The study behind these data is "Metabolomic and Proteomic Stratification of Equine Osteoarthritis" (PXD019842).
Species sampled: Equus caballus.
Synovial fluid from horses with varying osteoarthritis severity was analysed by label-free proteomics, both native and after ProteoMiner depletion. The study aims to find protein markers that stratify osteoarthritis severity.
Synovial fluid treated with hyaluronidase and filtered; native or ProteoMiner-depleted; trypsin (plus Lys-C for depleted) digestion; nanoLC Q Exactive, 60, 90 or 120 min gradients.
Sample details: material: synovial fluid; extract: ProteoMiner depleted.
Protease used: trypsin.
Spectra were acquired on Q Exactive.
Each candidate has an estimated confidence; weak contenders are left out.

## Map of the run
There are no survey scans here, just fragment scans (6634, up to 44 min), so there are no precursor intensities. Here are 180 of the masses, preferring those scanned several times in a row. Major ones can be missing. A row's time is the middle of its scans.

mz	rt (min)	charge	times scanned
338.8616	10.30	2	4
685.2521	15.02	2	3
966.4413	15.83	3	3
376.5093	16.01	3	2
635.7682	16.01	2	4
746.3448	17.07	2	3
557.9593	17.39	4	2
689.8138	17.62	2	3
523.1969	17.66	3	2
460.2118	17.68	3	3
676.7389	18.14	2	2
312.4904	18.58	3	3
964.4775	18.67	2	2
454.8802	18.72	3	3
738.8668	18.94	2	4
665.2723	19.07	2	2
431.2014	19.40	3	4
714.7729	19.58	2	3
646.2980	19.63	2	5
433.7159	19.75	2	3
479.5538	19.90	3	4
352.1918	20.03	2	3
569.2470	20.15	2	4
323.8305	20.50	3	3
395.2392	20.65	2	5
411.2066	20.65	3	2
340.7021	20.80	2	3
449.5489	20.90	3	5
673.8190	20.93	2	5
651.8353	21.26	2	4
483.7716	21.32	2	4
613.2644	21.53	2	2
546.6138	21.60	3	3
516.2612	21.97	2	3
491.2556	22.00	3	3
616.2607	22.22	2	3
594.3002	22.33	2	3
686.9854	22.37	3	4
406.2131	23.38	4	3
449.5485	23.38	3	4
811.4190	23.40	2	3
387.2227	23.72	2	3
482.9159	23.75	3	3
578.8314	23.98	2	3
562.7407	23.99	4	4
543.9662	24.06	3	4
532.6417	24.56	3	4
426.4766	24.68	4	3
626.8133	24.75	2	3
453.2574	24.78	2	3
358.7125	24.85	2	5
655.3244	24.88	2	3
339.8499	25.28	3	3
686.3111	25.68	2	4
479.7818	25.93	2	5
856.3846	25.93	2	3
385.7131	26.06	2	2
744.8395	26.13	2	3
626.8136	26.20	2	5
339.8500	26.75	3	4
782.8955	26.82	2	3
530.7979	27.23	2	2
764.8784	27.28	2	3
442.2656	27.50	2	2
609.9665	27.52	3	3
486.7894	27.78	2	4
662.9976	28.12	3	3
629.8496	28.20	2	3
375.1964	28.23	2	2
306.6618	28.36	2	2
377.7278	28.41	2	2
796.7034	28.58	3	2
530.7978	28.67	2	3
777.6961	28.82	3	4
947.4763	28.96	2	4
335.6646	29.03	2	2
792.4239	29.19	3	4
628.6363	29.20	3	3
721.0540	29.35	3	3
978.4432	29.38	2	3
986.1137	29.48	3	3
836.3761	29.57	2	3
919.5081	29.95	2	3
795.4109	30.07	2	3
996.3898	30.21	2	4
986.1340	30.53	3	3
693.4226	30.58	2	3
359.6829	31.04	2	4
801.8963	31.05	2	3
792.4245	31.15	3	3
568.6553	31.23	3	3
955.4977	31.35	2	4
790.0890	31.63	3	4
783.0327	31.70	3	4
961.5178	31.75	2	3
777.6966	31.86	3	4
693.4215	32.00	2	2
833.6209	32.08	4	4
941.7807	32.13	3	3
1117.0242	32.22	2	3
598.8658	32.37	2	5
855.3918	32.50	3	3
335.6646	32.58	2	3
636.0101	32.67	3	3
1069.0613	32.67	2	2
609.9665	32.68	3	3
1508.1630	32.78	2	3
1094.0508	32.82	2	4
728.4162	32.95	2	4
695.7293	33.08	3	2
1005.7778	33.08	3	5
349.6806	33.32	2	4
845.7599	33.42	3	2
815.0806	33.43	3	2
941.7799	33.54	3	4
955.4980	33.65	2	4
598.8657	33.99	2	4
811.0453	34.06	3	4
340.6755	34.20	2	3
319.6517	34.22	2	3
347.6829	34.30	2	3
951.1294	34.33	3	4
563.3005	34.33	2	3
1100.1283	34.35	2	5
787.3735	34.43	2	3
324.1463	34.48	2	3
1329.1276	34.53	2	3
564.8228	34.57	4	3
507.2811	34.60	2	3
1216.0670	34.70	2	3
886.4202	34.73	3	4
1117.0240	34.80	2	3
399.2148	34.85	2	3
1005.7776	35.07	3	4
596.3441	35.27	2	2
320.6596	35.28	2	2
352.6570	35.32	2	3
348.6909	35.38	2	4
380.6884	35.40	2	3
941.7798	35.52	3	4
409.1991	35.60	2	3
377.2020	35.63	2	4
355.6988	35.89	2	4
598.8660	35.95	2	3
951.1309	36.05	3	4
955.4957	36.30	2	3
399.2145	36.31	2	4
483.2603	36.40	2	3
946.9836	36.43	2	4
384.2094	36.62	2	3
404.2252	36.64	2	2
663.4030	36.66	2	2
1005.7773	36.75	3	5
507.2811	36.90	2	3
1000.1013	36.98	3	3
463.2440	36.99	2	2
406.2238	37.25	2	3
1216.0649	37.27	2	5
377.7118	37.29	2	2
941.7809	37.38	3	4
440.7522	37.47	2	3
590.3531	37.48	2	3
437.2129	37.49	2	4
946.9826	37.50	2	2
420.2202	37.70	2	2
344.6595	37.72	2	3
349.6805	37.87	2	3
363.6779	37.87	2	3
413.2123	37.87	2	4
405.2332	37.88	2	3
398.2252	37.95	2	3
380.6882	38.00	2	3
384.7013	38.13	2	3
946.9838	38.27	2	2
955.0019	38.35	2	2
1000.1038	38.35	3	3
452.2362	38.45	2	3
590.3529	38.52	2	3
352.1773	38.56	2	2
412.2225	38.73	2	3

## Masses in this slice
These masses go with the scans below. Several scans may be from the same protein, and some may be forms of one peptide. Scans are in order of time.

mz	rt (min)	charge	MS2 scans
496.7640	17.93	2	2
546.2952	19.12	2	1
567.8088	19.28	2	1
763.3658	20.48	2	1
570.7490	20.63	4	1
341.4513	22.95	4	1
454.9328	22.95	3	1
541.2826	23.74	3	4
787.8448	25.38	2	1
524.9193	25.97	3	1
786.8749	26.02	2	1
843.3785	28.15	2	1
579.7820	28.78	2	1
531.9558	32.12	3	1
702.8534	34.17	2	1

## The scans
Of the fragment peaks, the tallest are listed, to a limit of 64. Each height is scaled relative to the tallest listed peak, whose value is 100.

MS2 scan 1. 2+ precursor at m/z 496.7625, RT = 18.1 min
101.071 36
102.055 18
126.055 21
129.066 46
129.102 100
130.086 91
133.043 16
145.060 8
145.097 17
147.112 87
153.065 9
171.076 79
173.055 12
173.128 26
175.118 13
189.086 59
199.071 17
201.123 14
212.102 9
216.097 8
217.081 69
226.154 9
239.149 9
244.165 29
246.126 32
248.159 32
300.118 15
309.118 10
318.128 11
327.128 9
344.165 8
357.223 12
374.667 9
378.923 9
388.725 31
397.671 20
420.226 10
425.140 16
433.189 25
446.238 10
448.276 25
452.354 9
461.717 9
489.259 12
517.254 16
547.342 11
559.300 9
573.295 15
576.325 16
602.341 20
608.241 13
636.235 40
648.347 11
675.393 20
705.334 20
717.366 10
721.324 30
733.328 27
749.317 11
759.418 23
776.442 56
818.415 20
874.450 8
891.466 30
Best match: TDTVRC[Carbamidomethyl]IK
Estimated probability: 0.99
Not ruled out: n/a
Peaks accounted for:
* 129.102 = y1-H2O
* 130.086 = y1-NH3
* 133.043 = C(cam) immonium
* 147.112 = y1
* 189.086 = a2
* 199.071 = b2-H2O
* 217.081 = b2
* 300.118 = b3-H2O
* 318.128 = b3
* 357.223 = int TVR
* 388.725 = y6^2
* 420.226 = y3
* 446.238 = y7^2
* 517.254 = int TVRC[Carbamidomethyl]
* 559.300 = y4-NH3
* 573.295 = b5
* 576.325 = y4
* 675.393 = y5
* 705.334 = a6
* 733.328 = b6
* 759.418 = y6-NH3
* 776.442 = y6
* 891.466 = y7

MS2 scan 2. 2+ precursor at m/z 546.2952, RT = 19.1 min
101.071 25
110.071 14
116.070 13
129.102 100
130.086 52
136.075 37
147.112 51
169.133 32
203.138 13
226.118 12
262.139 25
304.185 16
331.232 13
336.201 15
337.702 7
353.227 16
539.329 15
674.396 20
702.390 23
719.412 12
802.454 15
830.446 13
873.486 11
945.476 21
Best match: PVRVSYQDK
Estimated probability: 0.99
Not ruled out: n/a
Peaks accounted for:
* 101.071 = Q immonium
* 129.102 = y1-H2O
* 130.086 = y1-NH3
* 136.075 = Y immonium
* 147.112 = y1
* 169.133 = a2
* 262.139 = y2
* 336.201 = b3-NH3
* 353.227 = b3
* 539.329 = b5
* 674.396 = a6
* 702.390 = b6
* 802.454 = a7
* 830.446 = b7
* 945.476 = b8

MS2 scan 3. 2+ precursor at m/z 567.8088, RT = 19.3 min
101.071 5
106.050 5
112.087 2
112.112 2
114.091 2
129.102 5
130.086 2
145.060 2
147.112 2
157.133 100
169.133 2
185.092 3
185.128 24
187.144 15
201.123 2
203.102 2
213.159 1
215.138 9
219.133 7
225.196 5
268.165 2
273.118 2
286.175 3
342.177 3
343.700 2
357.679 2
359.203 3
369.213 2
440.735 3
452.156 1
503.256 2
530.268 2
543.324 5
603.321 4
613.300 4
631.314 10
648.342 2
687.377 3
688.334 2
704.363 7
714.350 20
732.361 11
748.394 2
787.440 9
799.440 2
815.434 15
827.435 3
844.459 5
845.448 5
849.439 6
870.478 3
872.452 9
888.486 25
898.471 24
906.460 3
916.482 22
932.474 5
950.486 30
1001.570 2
Best match: AITTRSGQTLS
Estimated probability: 0.99
Not ruled out: n/a
Peaks accounted for:
* 101.071 = Q immonium
* 106.050 = y1
* 112.087 = R-NH3 immonium
* 145.060 = int SG
* 157.133 = a2
* 185.092 = int TT-H2O
* 185.128 = b2
* 187.144 = int IT-CO
* 201.123 = y2-H2O
* 203.102 = int TT
* 215.138 = int IT
* 219.133 = y2
* 268.165 = b3-H2O
* 273.118 = int SGQ
* 286.175 = b3
* 359.203 = int TTR
* 369.213 = b4-H2O
* 543.324 = b5
* 687.377 = b7
* 748.394 = y7
* 787.440 = a8
* 815.434 = b8
* 849.439 = y8
* 888.486 = a9
* 898.471 = b9-H2O
* 916.482 = b9
* 932.474 = y9-H2O
* 950.486 = y9

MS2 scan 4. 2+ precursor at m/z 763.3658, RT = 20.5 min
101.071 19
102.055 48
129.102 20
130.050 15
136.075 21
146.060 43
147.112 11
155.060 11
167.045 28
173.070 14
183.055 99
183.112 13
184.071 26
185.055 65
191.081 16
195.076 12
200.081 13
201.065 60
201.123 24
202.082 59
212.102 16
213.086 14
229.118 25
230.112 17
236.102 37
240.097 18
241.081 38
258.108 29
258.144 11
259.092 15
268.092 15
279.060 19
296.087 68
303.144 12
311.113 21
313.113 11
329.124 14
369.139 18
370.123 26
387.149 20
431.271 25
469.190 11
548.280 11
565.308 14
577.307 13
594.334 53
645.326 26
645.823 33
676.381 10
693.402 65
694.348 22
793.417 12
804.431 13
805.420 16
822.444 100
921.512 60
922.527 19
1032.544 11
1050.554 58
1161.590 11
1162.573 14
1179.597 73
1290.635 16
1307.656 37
Best match: W[Dioxidation]QEEVEVYRQK
Estimated probability: 0.90
Not ruled out: n/a
Peaks accounted for:
* 101.071 = Q immonium
* 102.055 = E immonium
* 129.102 = y1-H2O
* 136.075 = Y immonium
* 147.112 = y1
* 191.081 = a1
* 258.144 = y2-NH3
* 329.124 = b2-H2O
* 369.139 = int QEE-H2O
* 387.149 = int QEE
* 431.271 = y3
* 548.280 = int EVYR
* 577.307 = y4-NH3
* 594.334 = y4
* 645.326 = y10-H2O^2
* 645.823 = y10-NH3^2
* 676.381 = y5-NH3
* 693.402 = y5
* 804.431 = y6-H2O
* 805.420 = y6-NH3
* 822.444 = y6
* 921.512 = y7
* 1032.544 = y8-H2O
* 1050.554 = y8
* 1161.590 = y9-H2O
* 1162.573 = y9-NH3
* 1179.597 = y9
* 1290.635 = y10-NH3
* 1307.656 = y10

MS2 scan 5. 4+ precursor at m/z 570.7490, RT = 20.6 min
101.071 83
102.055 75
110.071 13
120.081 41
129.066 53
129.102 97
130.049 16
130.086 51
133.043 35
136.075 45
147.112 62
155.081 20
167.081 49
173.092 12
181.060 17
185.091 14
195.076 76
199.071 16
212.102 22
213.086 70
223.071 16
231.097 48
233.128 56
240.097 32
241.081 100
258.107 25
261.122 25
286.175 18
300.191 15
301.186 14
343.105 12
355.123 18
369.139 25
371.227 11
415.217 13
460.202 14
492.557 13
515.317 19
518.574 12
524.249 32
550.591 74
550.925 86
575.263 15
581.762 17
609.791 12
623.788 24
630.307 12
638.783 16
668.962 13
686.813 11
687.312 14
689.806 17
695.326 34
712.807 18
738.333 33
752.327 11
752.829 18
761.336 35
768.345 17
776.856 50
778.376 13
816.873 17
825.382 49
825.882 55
Best match: EEQEDPYLNDRC[Carbamidomethyl]RGGGPC[Carbamidomethyl]K
Estimated probability: 0.90
Not ruled out: n/a
Peaks accounted for:
* 101.071 = Q immonium
* 102.055 = a1
* 129.102 = y1-H2O
* 130.086 = y1-NH3
* 133.043 = C(cam) immonium
* 136.075 = Y immonium
* 147.112 = y1
* 212.102 = int GGP
* 231.097 = a2
* 241.081 = b2-H2O
* 369.139 = b3-H2O
* 524.249 = y9^2
* 550.591 = y14^3
* 550.925 = y14^3 iso1
* 575.263 = y6
* 581.762 = y10^2
* 638.783 = y11^2
* 686.813 = y12-NH3^2
* 687.312 = y12-NH3^2 iso1
* 695.326 = y12^2
* 768.345 = y13-NH3^2
* 776.856 = y13^2
* 816.873 = y14-NH3^2
* 825.382 = y14^2
* 825.882 = y14^2 iso1

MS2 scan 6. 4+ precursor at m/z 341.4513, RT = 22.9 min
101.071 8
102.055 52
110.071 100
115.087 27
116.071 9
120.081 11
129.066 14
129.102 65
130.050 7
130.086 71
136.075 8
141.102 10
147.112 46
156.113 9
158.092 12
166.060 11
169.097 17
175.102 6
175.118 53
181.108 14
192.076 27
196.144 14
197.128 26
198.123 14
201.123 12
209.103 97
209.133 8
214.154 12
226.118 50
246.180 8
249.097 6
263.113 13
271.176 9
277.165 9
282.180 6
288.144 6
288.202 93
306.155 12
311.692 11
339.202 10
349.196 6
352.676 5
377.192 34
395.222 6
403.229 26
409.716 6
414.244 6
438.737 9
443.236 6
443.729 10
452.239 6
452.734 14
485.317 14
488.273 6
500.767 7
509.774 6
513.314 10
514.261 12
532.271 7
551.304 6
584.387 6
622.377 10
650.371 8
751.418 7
Best match: PQIEHGRLSVVK
Estimated probability: 0.99
Not ruled out: n/a
Peaks accounted for:
* 101.071 = Q immonium
* 102.055 = E immonium
* 110.071 = H immonium
* 129.102 = y1-H2O
* 130.086 = y1-NH3
* 147.112 = y1
* 198.123 = a2
* 226.118 = b2
* 246.180 = y2
* 339.202 = b3
* 409.716 = b7^2
* 414.244 = int GRLS
* 500.767 = b9-H2O^2
* 509.774 = b9^2

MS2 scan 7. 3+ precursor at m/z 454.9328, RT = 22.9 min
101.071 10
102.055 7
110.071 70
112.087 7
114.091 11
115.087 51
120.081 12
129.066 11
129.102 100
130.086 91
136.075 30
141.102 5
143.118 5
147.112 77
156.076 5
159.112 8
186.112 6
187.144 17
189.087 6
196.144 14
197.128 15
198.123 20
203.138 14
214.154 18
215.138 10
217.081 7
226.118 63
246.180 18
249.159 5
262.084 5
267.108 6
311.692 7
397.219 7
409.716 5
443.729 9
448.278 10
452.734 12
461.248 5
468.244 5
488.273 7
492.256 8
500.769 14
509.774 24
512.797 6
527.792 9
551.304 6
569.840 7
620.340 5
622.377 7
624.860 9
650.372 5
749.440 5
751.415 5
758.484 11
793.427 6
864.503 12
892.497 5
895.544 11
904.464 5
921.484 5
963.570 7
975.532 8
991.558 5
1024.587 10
The same neutral mass as scan 6, in a different charge state and at about the same time. The peaks in common include that scan's b2, b7^2, b9^2, y1 and y2.
Best match: PQIEHGRLSVVK
Estimated probability: 0.99
Not ruled out: n/a
Peaks accounted for:
* 101.071 = Q immonium
* 102.055 = E immonium
* 110.071 = H immonium
* 112.087 = R-NH3 immonium
* 129.102 = y1-H2O
* 130.086 = y1-NH3
* 147.112 = y1
* 198.123 = a2
* 226.118 = b2
* 246.180 = y2
* 267.108 = int EH
* 409.716 = b7^2
* 448.278 = y8^2
* 468.244 = b4
* 500.769 = b9-H2O^2
* 509.774 = b9^2
* 512.797 = y9^2
* 624.860 = y11-NH3^2
* 758.484 = y7
* 895.544 = y8
* 1024.587 = y9

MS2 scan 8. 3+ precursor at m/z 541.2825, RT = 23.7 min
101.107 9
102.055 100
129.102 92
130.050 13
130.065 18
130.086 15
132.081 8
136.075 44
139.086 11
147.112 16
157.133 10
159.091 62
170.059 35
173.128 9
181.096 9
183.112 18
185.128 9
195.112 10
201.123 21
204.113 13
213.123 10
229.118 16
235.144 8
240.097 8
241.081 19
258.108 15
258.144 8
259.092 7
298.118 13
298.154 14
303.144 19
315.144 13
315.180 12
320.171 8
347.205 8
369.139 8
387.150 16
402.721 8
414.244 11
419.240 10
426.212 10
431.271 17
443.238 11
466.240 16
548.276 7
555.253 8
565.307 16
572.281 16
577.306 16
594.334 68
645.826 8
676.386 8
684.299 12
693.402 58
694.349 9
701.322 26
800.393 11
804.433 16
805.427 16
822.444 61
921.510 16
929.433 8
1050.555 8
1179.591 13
Compared with scan 4, this peptide measures about 96.11 Da heavier. Recurring here: that scan's y1, y3, y4, y5, y6, y7, y8 and y9.
Best match: KWQEEVEVYRQK
Estimated probability: 0.99
Not ruled out: n/a
Peaks accounted for:
* 101.107 = a1
* 102.055 = E immonium
* 129.102 = y1-H2O
* 130.086 = y1-NH3
* 136.075 = Y immonium
* 147.112 = y1
* 159.091 = W immonium
* 201.123 = int EV-CO
* 229.118 = int EV
* 240.097 = int QE-H2O
* 241.081 = int EE-H2O
* 258.108 = int QE
* 258.144 = y2-NH3
* 259.092 = int EE
* 298.154 = b2-NH3
* 315.144 = int WQ
* 315.180 = b2
* 320.171 = int YR
* 347.205 = y5^2
* 369.139 = int QEE-H2O
* 387.150 = int QEE
* 402.721 = y6-H2O^2
* 414.244 = y3-NH3
* 419.240 = int VYR
* 426.212 = b3-NH3
* 431.271 = y3
* 443.238 = b3
* 555.253 = b4-NH3
* 572.281 = b4
* 577.306 = y4-NH3
* 594.334 = y4
* 684.299 = b5-NH3
* 693.402 = y5
* 701.322 = b5
* 800.393 = b6
* 804.433 = y6-H2O
* 822.444 = y6
* 921.510 = y7
* 929.433 = b7
* 1050.555 = y8
* 1179.591 = y9

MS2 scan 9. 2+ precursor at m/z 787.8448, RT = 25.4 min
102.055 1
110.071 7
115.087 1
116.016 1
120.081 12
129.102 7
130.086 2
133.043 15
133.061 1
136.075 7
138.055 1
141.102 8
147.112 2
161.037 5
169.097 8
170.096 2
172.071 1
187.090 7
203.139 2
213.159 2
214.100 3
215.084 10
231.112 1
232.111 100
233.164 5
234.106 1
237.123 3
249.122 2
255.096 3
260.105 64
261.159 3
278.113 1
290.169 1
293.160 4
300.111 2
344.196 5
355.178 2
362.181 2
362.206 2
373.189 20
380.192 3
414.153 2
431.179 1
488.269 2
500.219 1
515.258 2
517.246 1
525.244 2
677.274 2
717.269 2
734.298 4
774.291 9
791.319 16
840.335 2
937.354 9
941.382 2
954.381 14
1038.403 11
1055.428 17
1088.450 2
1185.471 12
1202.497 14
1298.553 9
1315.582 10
Best match: C[Carbamidomethyl]VLFTYGGC[Carbamidomethyl]RGNGN
Estimated probability: 0.99
Not ruled out: n/a
Peaks accounted for:
* 120.081 = F immonium
* 133.043 = a1
* 133.061 = y1
* 136.075 = Y immonium
* 172.071 = y2-H2O
* 213.159 = int VL
* 231.112 = int FT-H2O
* 232.111 = a2
* 233.164 = int LF-CO
* 249.122 = int FT
* 260.105 = b2
* 261.159 = int LF
* 278.113 = int YGG
* 344.196 = int LFT-H2O
* 355.178 = b3-H2O
* 362.206 = int LFT
* 373.189 = b3
* 431.179 = int GGC[Carbamidomethyl]R
* 500.219 = y5-NH3
* 517.246 = y5
* 677.274 = y6
* 717.269 = y7-NH3
* 734.298 = y7
* 774.291 = y8-NH3
* 791.319 = y8
* 937.354 = y9-NH3
* 954.381 = y9
* 1038.403 = y10-NH3
* 1055.428 = y10
* 1185.471 = y11-NH3
* 1202.497 = y11
* 1298.553 = y12-NH3
* 1315.582 = y12

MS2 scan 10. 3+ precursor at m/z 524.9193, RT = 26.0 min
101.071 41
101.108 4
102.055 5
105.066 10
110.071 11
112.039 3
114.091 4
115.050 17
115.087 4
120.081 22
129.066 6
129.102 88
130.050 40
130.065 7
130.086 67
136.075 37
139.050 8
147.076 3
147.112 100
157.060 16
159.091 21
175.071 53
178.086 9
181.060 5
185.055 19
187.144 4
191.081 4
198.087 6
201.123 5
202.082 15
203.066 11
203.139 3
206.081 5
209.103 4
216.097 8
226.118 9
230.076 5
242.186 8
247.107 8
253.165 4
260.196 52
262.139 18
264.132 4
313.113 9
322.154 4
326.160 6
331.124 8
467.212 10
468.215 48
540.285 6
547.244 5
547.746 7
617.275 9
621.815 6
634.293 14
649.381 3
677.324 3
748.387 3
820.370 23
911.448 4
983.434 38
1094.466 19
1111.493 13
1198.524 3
Best match: DSQYWRFTNDIK
Estimated probability: 0.99
Not ruled out: n/a
Peaks accounted for:
* 101.071 = Q immonium
* 101.108 = K immonium
* 120.081 = F immonium
* 129.102 = y1-H2O
* 130.086 = y1-NH3
* 136.075 = Y immonium
* 147.112 = y1
* 159.091 = W immonium
* 175.071 = a2
* 185.055 = b2-H2O
* 198.087 = int SQ-H2O
* 202.082 = int ND-CO
* 203.066 = b2
* 216.097 = int SQ
* 230.076 = int ND
* 242.186 = y2-H2O
* 260.196 = y2
* 313.113 = b3-H2O
* 331.124 = b3
* 540.285 = y8^2
* 621.815 = y9^2
* 677.324 = y10-NH3^2
* 983.434 = b7
* 1198.524 = b9

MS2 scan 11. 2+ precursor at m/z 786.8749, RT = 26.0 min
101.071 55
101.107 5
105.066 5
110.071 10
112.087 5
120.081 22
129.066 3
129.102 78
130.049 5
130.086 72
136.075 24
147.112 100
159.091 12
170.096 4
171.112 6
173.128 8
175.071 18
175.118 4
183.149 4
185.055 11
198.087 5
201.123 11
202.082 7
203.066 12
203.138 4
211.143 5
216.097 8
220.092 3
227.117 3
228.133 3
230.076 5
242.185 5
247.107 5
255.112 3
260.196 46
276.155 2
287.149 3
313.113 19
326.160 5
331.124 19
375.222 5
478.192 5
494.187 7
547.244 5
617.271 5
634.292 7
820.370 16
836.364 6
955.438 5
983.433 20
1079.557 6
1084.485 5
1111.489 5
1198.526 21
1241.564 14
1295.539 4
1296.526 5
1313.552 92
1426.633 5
The same neutral mass as scan 10, in a different charge state and at about the same time. Shared peaks include scan 10's b2, b3, b7, b9, y1 and y2.
Best match: DSQYWRFTNDIK
Estimated probability: 0.99
Not ruled out: n/a
Peaks accounted for:
* 101.071 = Q immonium
* 101.107 = K immonium
* 112.087 = R-NH3 immonium
* 120.081 = F immonium
* 129.102 = y1-H2O
* 130.086 = y1-NH3
* 136.075 = Y immonium
* 147.112 = y1
* 159.091 = W immonium
* 175.071 = a2
* 185.055 = b2-H2O
* 198.087 = int SQ-H2O
* 202.082 = int ND-CO
* 203.066 = b2
* 216.097 = int SQ
* 230.076 = int ND
* 242.185 = y2-H2O
* 260.196 = y2
* 313.113 = b3-H2O
* 331.124 = b3
* 375.222 = y3
* 478.192 = int FTND
* 494.187 = b4
* 836.364 = b6
* 955.438 = a7
* 983.433 = b7
* 1079.557 = y8
* 1084.485 = b8
* 1198.526 = b9
* 1295.539 = b10-H2O
* 1296.526 = b10-NH3
* 1313.552 = b10
* 1426.633 = b11

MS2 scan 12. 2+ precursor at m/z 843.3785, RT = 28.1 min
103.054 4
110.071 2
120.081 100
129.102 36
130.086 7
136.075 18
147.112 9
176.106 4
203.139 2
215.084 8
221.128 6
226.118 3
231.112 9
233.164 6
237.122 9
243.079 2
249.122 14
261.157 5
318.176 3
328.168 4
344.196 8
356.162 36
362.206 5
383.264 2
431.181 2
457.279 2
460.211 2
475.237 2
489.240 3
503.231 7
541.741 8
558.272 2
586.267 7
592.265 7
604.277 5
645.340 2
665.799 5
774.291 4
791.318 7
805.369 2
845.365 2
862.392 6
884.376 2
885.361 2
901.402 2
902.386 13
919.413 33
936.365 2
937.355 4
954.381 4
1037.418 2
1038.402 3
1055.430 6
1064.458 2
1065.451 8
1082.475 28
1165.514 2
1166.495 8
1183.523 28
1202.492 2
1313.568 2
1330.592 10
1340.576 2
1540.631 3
Best match: C[Pyro-carbamidomethyl]VLFTYGGC[Carbamidomethyl]RGNGNK
Estimated probability: 0.75
Not ruled out: n/a
Peaks accounted for:
* 120.081 = F immonium
* 129.102 = y1-H2O
* 130.086 = y1-NH3
* 136.075 = Y immonium
* 147.112 = y1
* 215.084 = a2
* 221.128 = int FT-CO
* 231.112 = int FT-H2O
* 243.079 = b2
* 249.122 = int FT
* 261.157 = y2
* 318.176 = y3
* 328.168 = a3
* 344.196 = int LFT-H2O
* 356.162 = b3
* 362.206 = int LFT
* 431.181 = int GGC[Carbamidomethyl]R
* 460.211 = y9^2
* 475.237 = a4
* 489.240 = y5
* 503.231 = b4
* 541.741 = y10^2
* 586.267 = b5-H2O
* 592.265 = y11^2
* 604.277 = b5
* 645.340 = y6
* 665.799 = y12^2
* 805.369 = y7
* 845.365 = y8-NH3
* 862.392 = y8
* 902.386 = y9-NH3
* 919.413 = y9
* 1065.451 = y10-NH3
* 1082.475 = y10
* 1165.514 = y11-H2O
* 1166.495 = y11-NH3
* 1183.523 = y11
* 1313.568 = y12-NH3
* 1330.592 = y12

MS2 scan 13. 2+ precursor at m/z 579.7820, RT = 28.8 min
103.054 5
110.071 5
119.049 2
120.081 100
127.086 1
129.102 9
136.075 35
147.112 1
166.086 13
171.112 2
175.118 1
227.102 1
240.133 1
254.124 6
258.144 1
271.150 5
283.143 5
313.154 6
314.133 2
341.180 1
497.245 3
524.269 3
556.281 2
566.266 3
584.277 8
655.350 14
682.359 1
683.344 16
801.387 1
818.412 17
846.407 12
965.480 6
Best match: NRPESVYFF
Estimated probability: 0.99
Not ruled out: n/a
Peaks accounted for:
* 120.081 = F immonium
* 136.075 = Y immonium
* 166.086 = y1
* 227.102 = int PE
* 254.124 = b2-NH3
* 271.150 = b2
* 313.154 = y2
* 314.133 = int PES
* 497.245 = b4
* 556.281 = a5
* 566.266 = b5-H2O
* 584.277 = b5
* 655.350 = a6
* 683.344 = b6
* 818.412 = a7
* 846.407 = b7

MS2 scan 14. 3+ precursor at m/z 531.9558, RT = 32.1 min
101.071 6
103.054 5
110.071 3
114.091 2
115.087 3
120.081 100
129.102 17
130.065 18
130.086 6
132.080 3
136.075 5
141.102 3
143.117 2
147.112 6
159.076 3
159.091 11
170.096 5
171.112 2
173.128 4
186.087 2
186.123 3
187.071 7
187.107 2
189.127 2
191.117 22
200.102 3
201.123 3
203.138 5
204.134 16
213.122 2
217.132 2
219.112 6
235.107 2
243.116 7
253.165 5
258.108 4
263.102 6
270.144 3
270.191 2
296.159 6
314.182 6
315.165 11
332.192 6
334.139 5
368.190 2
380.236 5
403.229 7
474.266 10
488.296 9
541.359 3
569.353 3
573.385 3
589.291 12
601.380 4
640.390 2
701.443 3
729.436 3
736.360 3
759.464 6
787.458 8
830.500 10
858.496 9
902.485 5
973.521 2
Best match: AFIRLWAFDAAQGK
Estimated probability: 0.99
Not ruled out: n/a
Peaks accounted for:
* 101.071 = Q immonium
* 120.081 = F immonium
* 129.102 = y1-H2O
* 130.086 = y1-NH3
* 147.112 = y1
* 159.076 = int DA-CO
* 159.091 = W immonium
* 186.087 = int QG
* 186.123 = y2-H2O
* 187.071 = int DA
* 187.107 = y2-NH3
* 191.117 = a2
* 200.102 = int AQ
* 204.134 = y2
* 219.112 = b2
* 235.107 = int FD-CO
* 258.108 = int DAA
* 263.102 = int FD
* 270.191 = int IR
* 314.182 = b3-H2O
* 315.165 = y3-NH3
* 332.192 = b3
* 334.139 = int AFD
* 403.229 = y4
* 474.266 = y5
* 488.296 = b4
* 569.353 = int IRLW
* 573.385 = a5
* 589.291 = y6
* 601.380 = b5
* 736.360 = y7
* 759.464 = a6
* 787.458 = b6
* 830.500 = a7
* 858.496 = b7

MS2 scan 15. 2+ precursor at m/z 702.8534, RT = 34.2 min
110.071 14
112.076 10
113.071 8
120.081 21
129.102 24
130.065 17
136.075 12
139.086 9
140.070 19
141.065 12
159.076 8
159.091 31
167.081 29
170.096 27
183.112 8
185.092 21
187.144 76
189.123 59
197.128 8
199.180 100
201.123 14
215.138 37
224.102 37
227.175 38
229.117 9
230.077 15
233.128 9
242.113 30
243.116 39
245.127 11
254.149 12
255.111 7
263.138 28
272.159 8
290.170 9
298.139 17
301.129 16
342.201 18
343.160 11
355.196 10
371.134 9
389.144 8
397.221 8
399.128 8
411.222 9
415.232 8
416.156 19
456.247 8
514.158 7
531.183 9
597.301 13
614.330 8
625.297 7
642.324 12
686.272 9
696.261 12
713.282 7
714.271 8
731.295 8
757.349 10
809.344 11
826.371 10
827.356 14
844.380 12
Best match: LLDNWDSLGTTLG
Estimated probability: 0.99
Not ruled out: n/a
Peaks accounted for:
* 159.091 = W immonium
* 189.123 = y2
* 199.180 = a2
* 227.175 = b2
* 272.159 = y3-H2O
* 290.170 = y3
* 342.201 = b3
* 343.160 = int LDN
* 371.134 = int WDS-H2O
* 389.144 = int WDS
* 416.156 = int DNW
* 456.247 = b4
* 531.183 = int DNWD
* 614.330 = a5
* 625.297 = b5-NH3
* 642.324 = b5
* 757.349 = b6
* 826.371 = b7-H2O
* 827.356 = b7-NH3
* 844.380 = b7

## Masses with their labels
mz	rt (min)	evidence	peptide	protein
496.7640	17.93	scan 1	TDTVRC[Carbamidomethyl]IK	FBLN1
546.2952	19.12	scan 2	PVRVSYQDK	SMB domain-containing protein (F6VTD3)
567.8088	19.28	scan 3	AITTRSGQTLS	SMB domain-containing protein (F6VTD3)
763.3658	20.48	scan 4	W[Dioxidation]QEEVEVYRQK	APOA1
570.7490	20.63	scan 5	EEQEDPYLNDRC[Carbamidomethyl]RGGGPC[Carbamidomethyl]K	FBLN1
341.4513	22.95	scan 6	PQIEHGRLSVVK	C4BPA
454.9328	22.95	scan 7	PQIEHGRLSVVK	C4BPA
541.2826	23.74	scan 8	KWQEEVEVYRQK	APOA1
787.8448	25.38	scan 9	C[Carbamidomethyl]VLFTYGGC[Carbamidomethyl]RGNGN	AMBP
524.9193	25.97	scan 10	DSQYWRFTNDIK	SMB domain-containing protein (F6VTD3)
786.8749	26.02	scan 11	DSQYWRFTNDIK	SMB domain-containing protein (F6VTD3)
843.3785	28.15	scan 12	C[Pyro-carbamidomethyl]VLFTYGGC[Carbamidomethyl]RGNGNK (uncertain)	AMBP, if the peptide is right
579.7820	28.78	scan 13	NRPESVYFF	SMB domain-containing protein (F6VTD3)
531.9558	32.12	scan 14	AFIRLWAFDAAQGK	AMBP
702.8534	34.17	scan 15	LLDNWDSLGTTLG	APOA1

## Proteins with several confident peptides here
- Scans 1 and 5: 2 peptides of Fibulin-1 (FBLN1, A0A3Q2GXX5). These scans cover residues 171-189 and 574-581 of its 705 residues.
- Scans 2, 3, 10, 11 and 13: 4 peptides of SMB domain-containing protein (F6VTD3). These scans cover residues 179-190, 220-228, 288-296 and 357-367 of its 374 residues.
- Scans 4, 8 and 15: 3 peptides of Apolipoprotein A-I (APOA1, A0A9L0RR06). These scans cover residues 69-81 and 130-141 of its 251 residues.
- Scans 9 and 14: 2 peptides of Protein AMBP (AMBP, A0A5F5PEG5). These scans cover residues 298-325 of its 352 residues. Scan 12 may belong here too.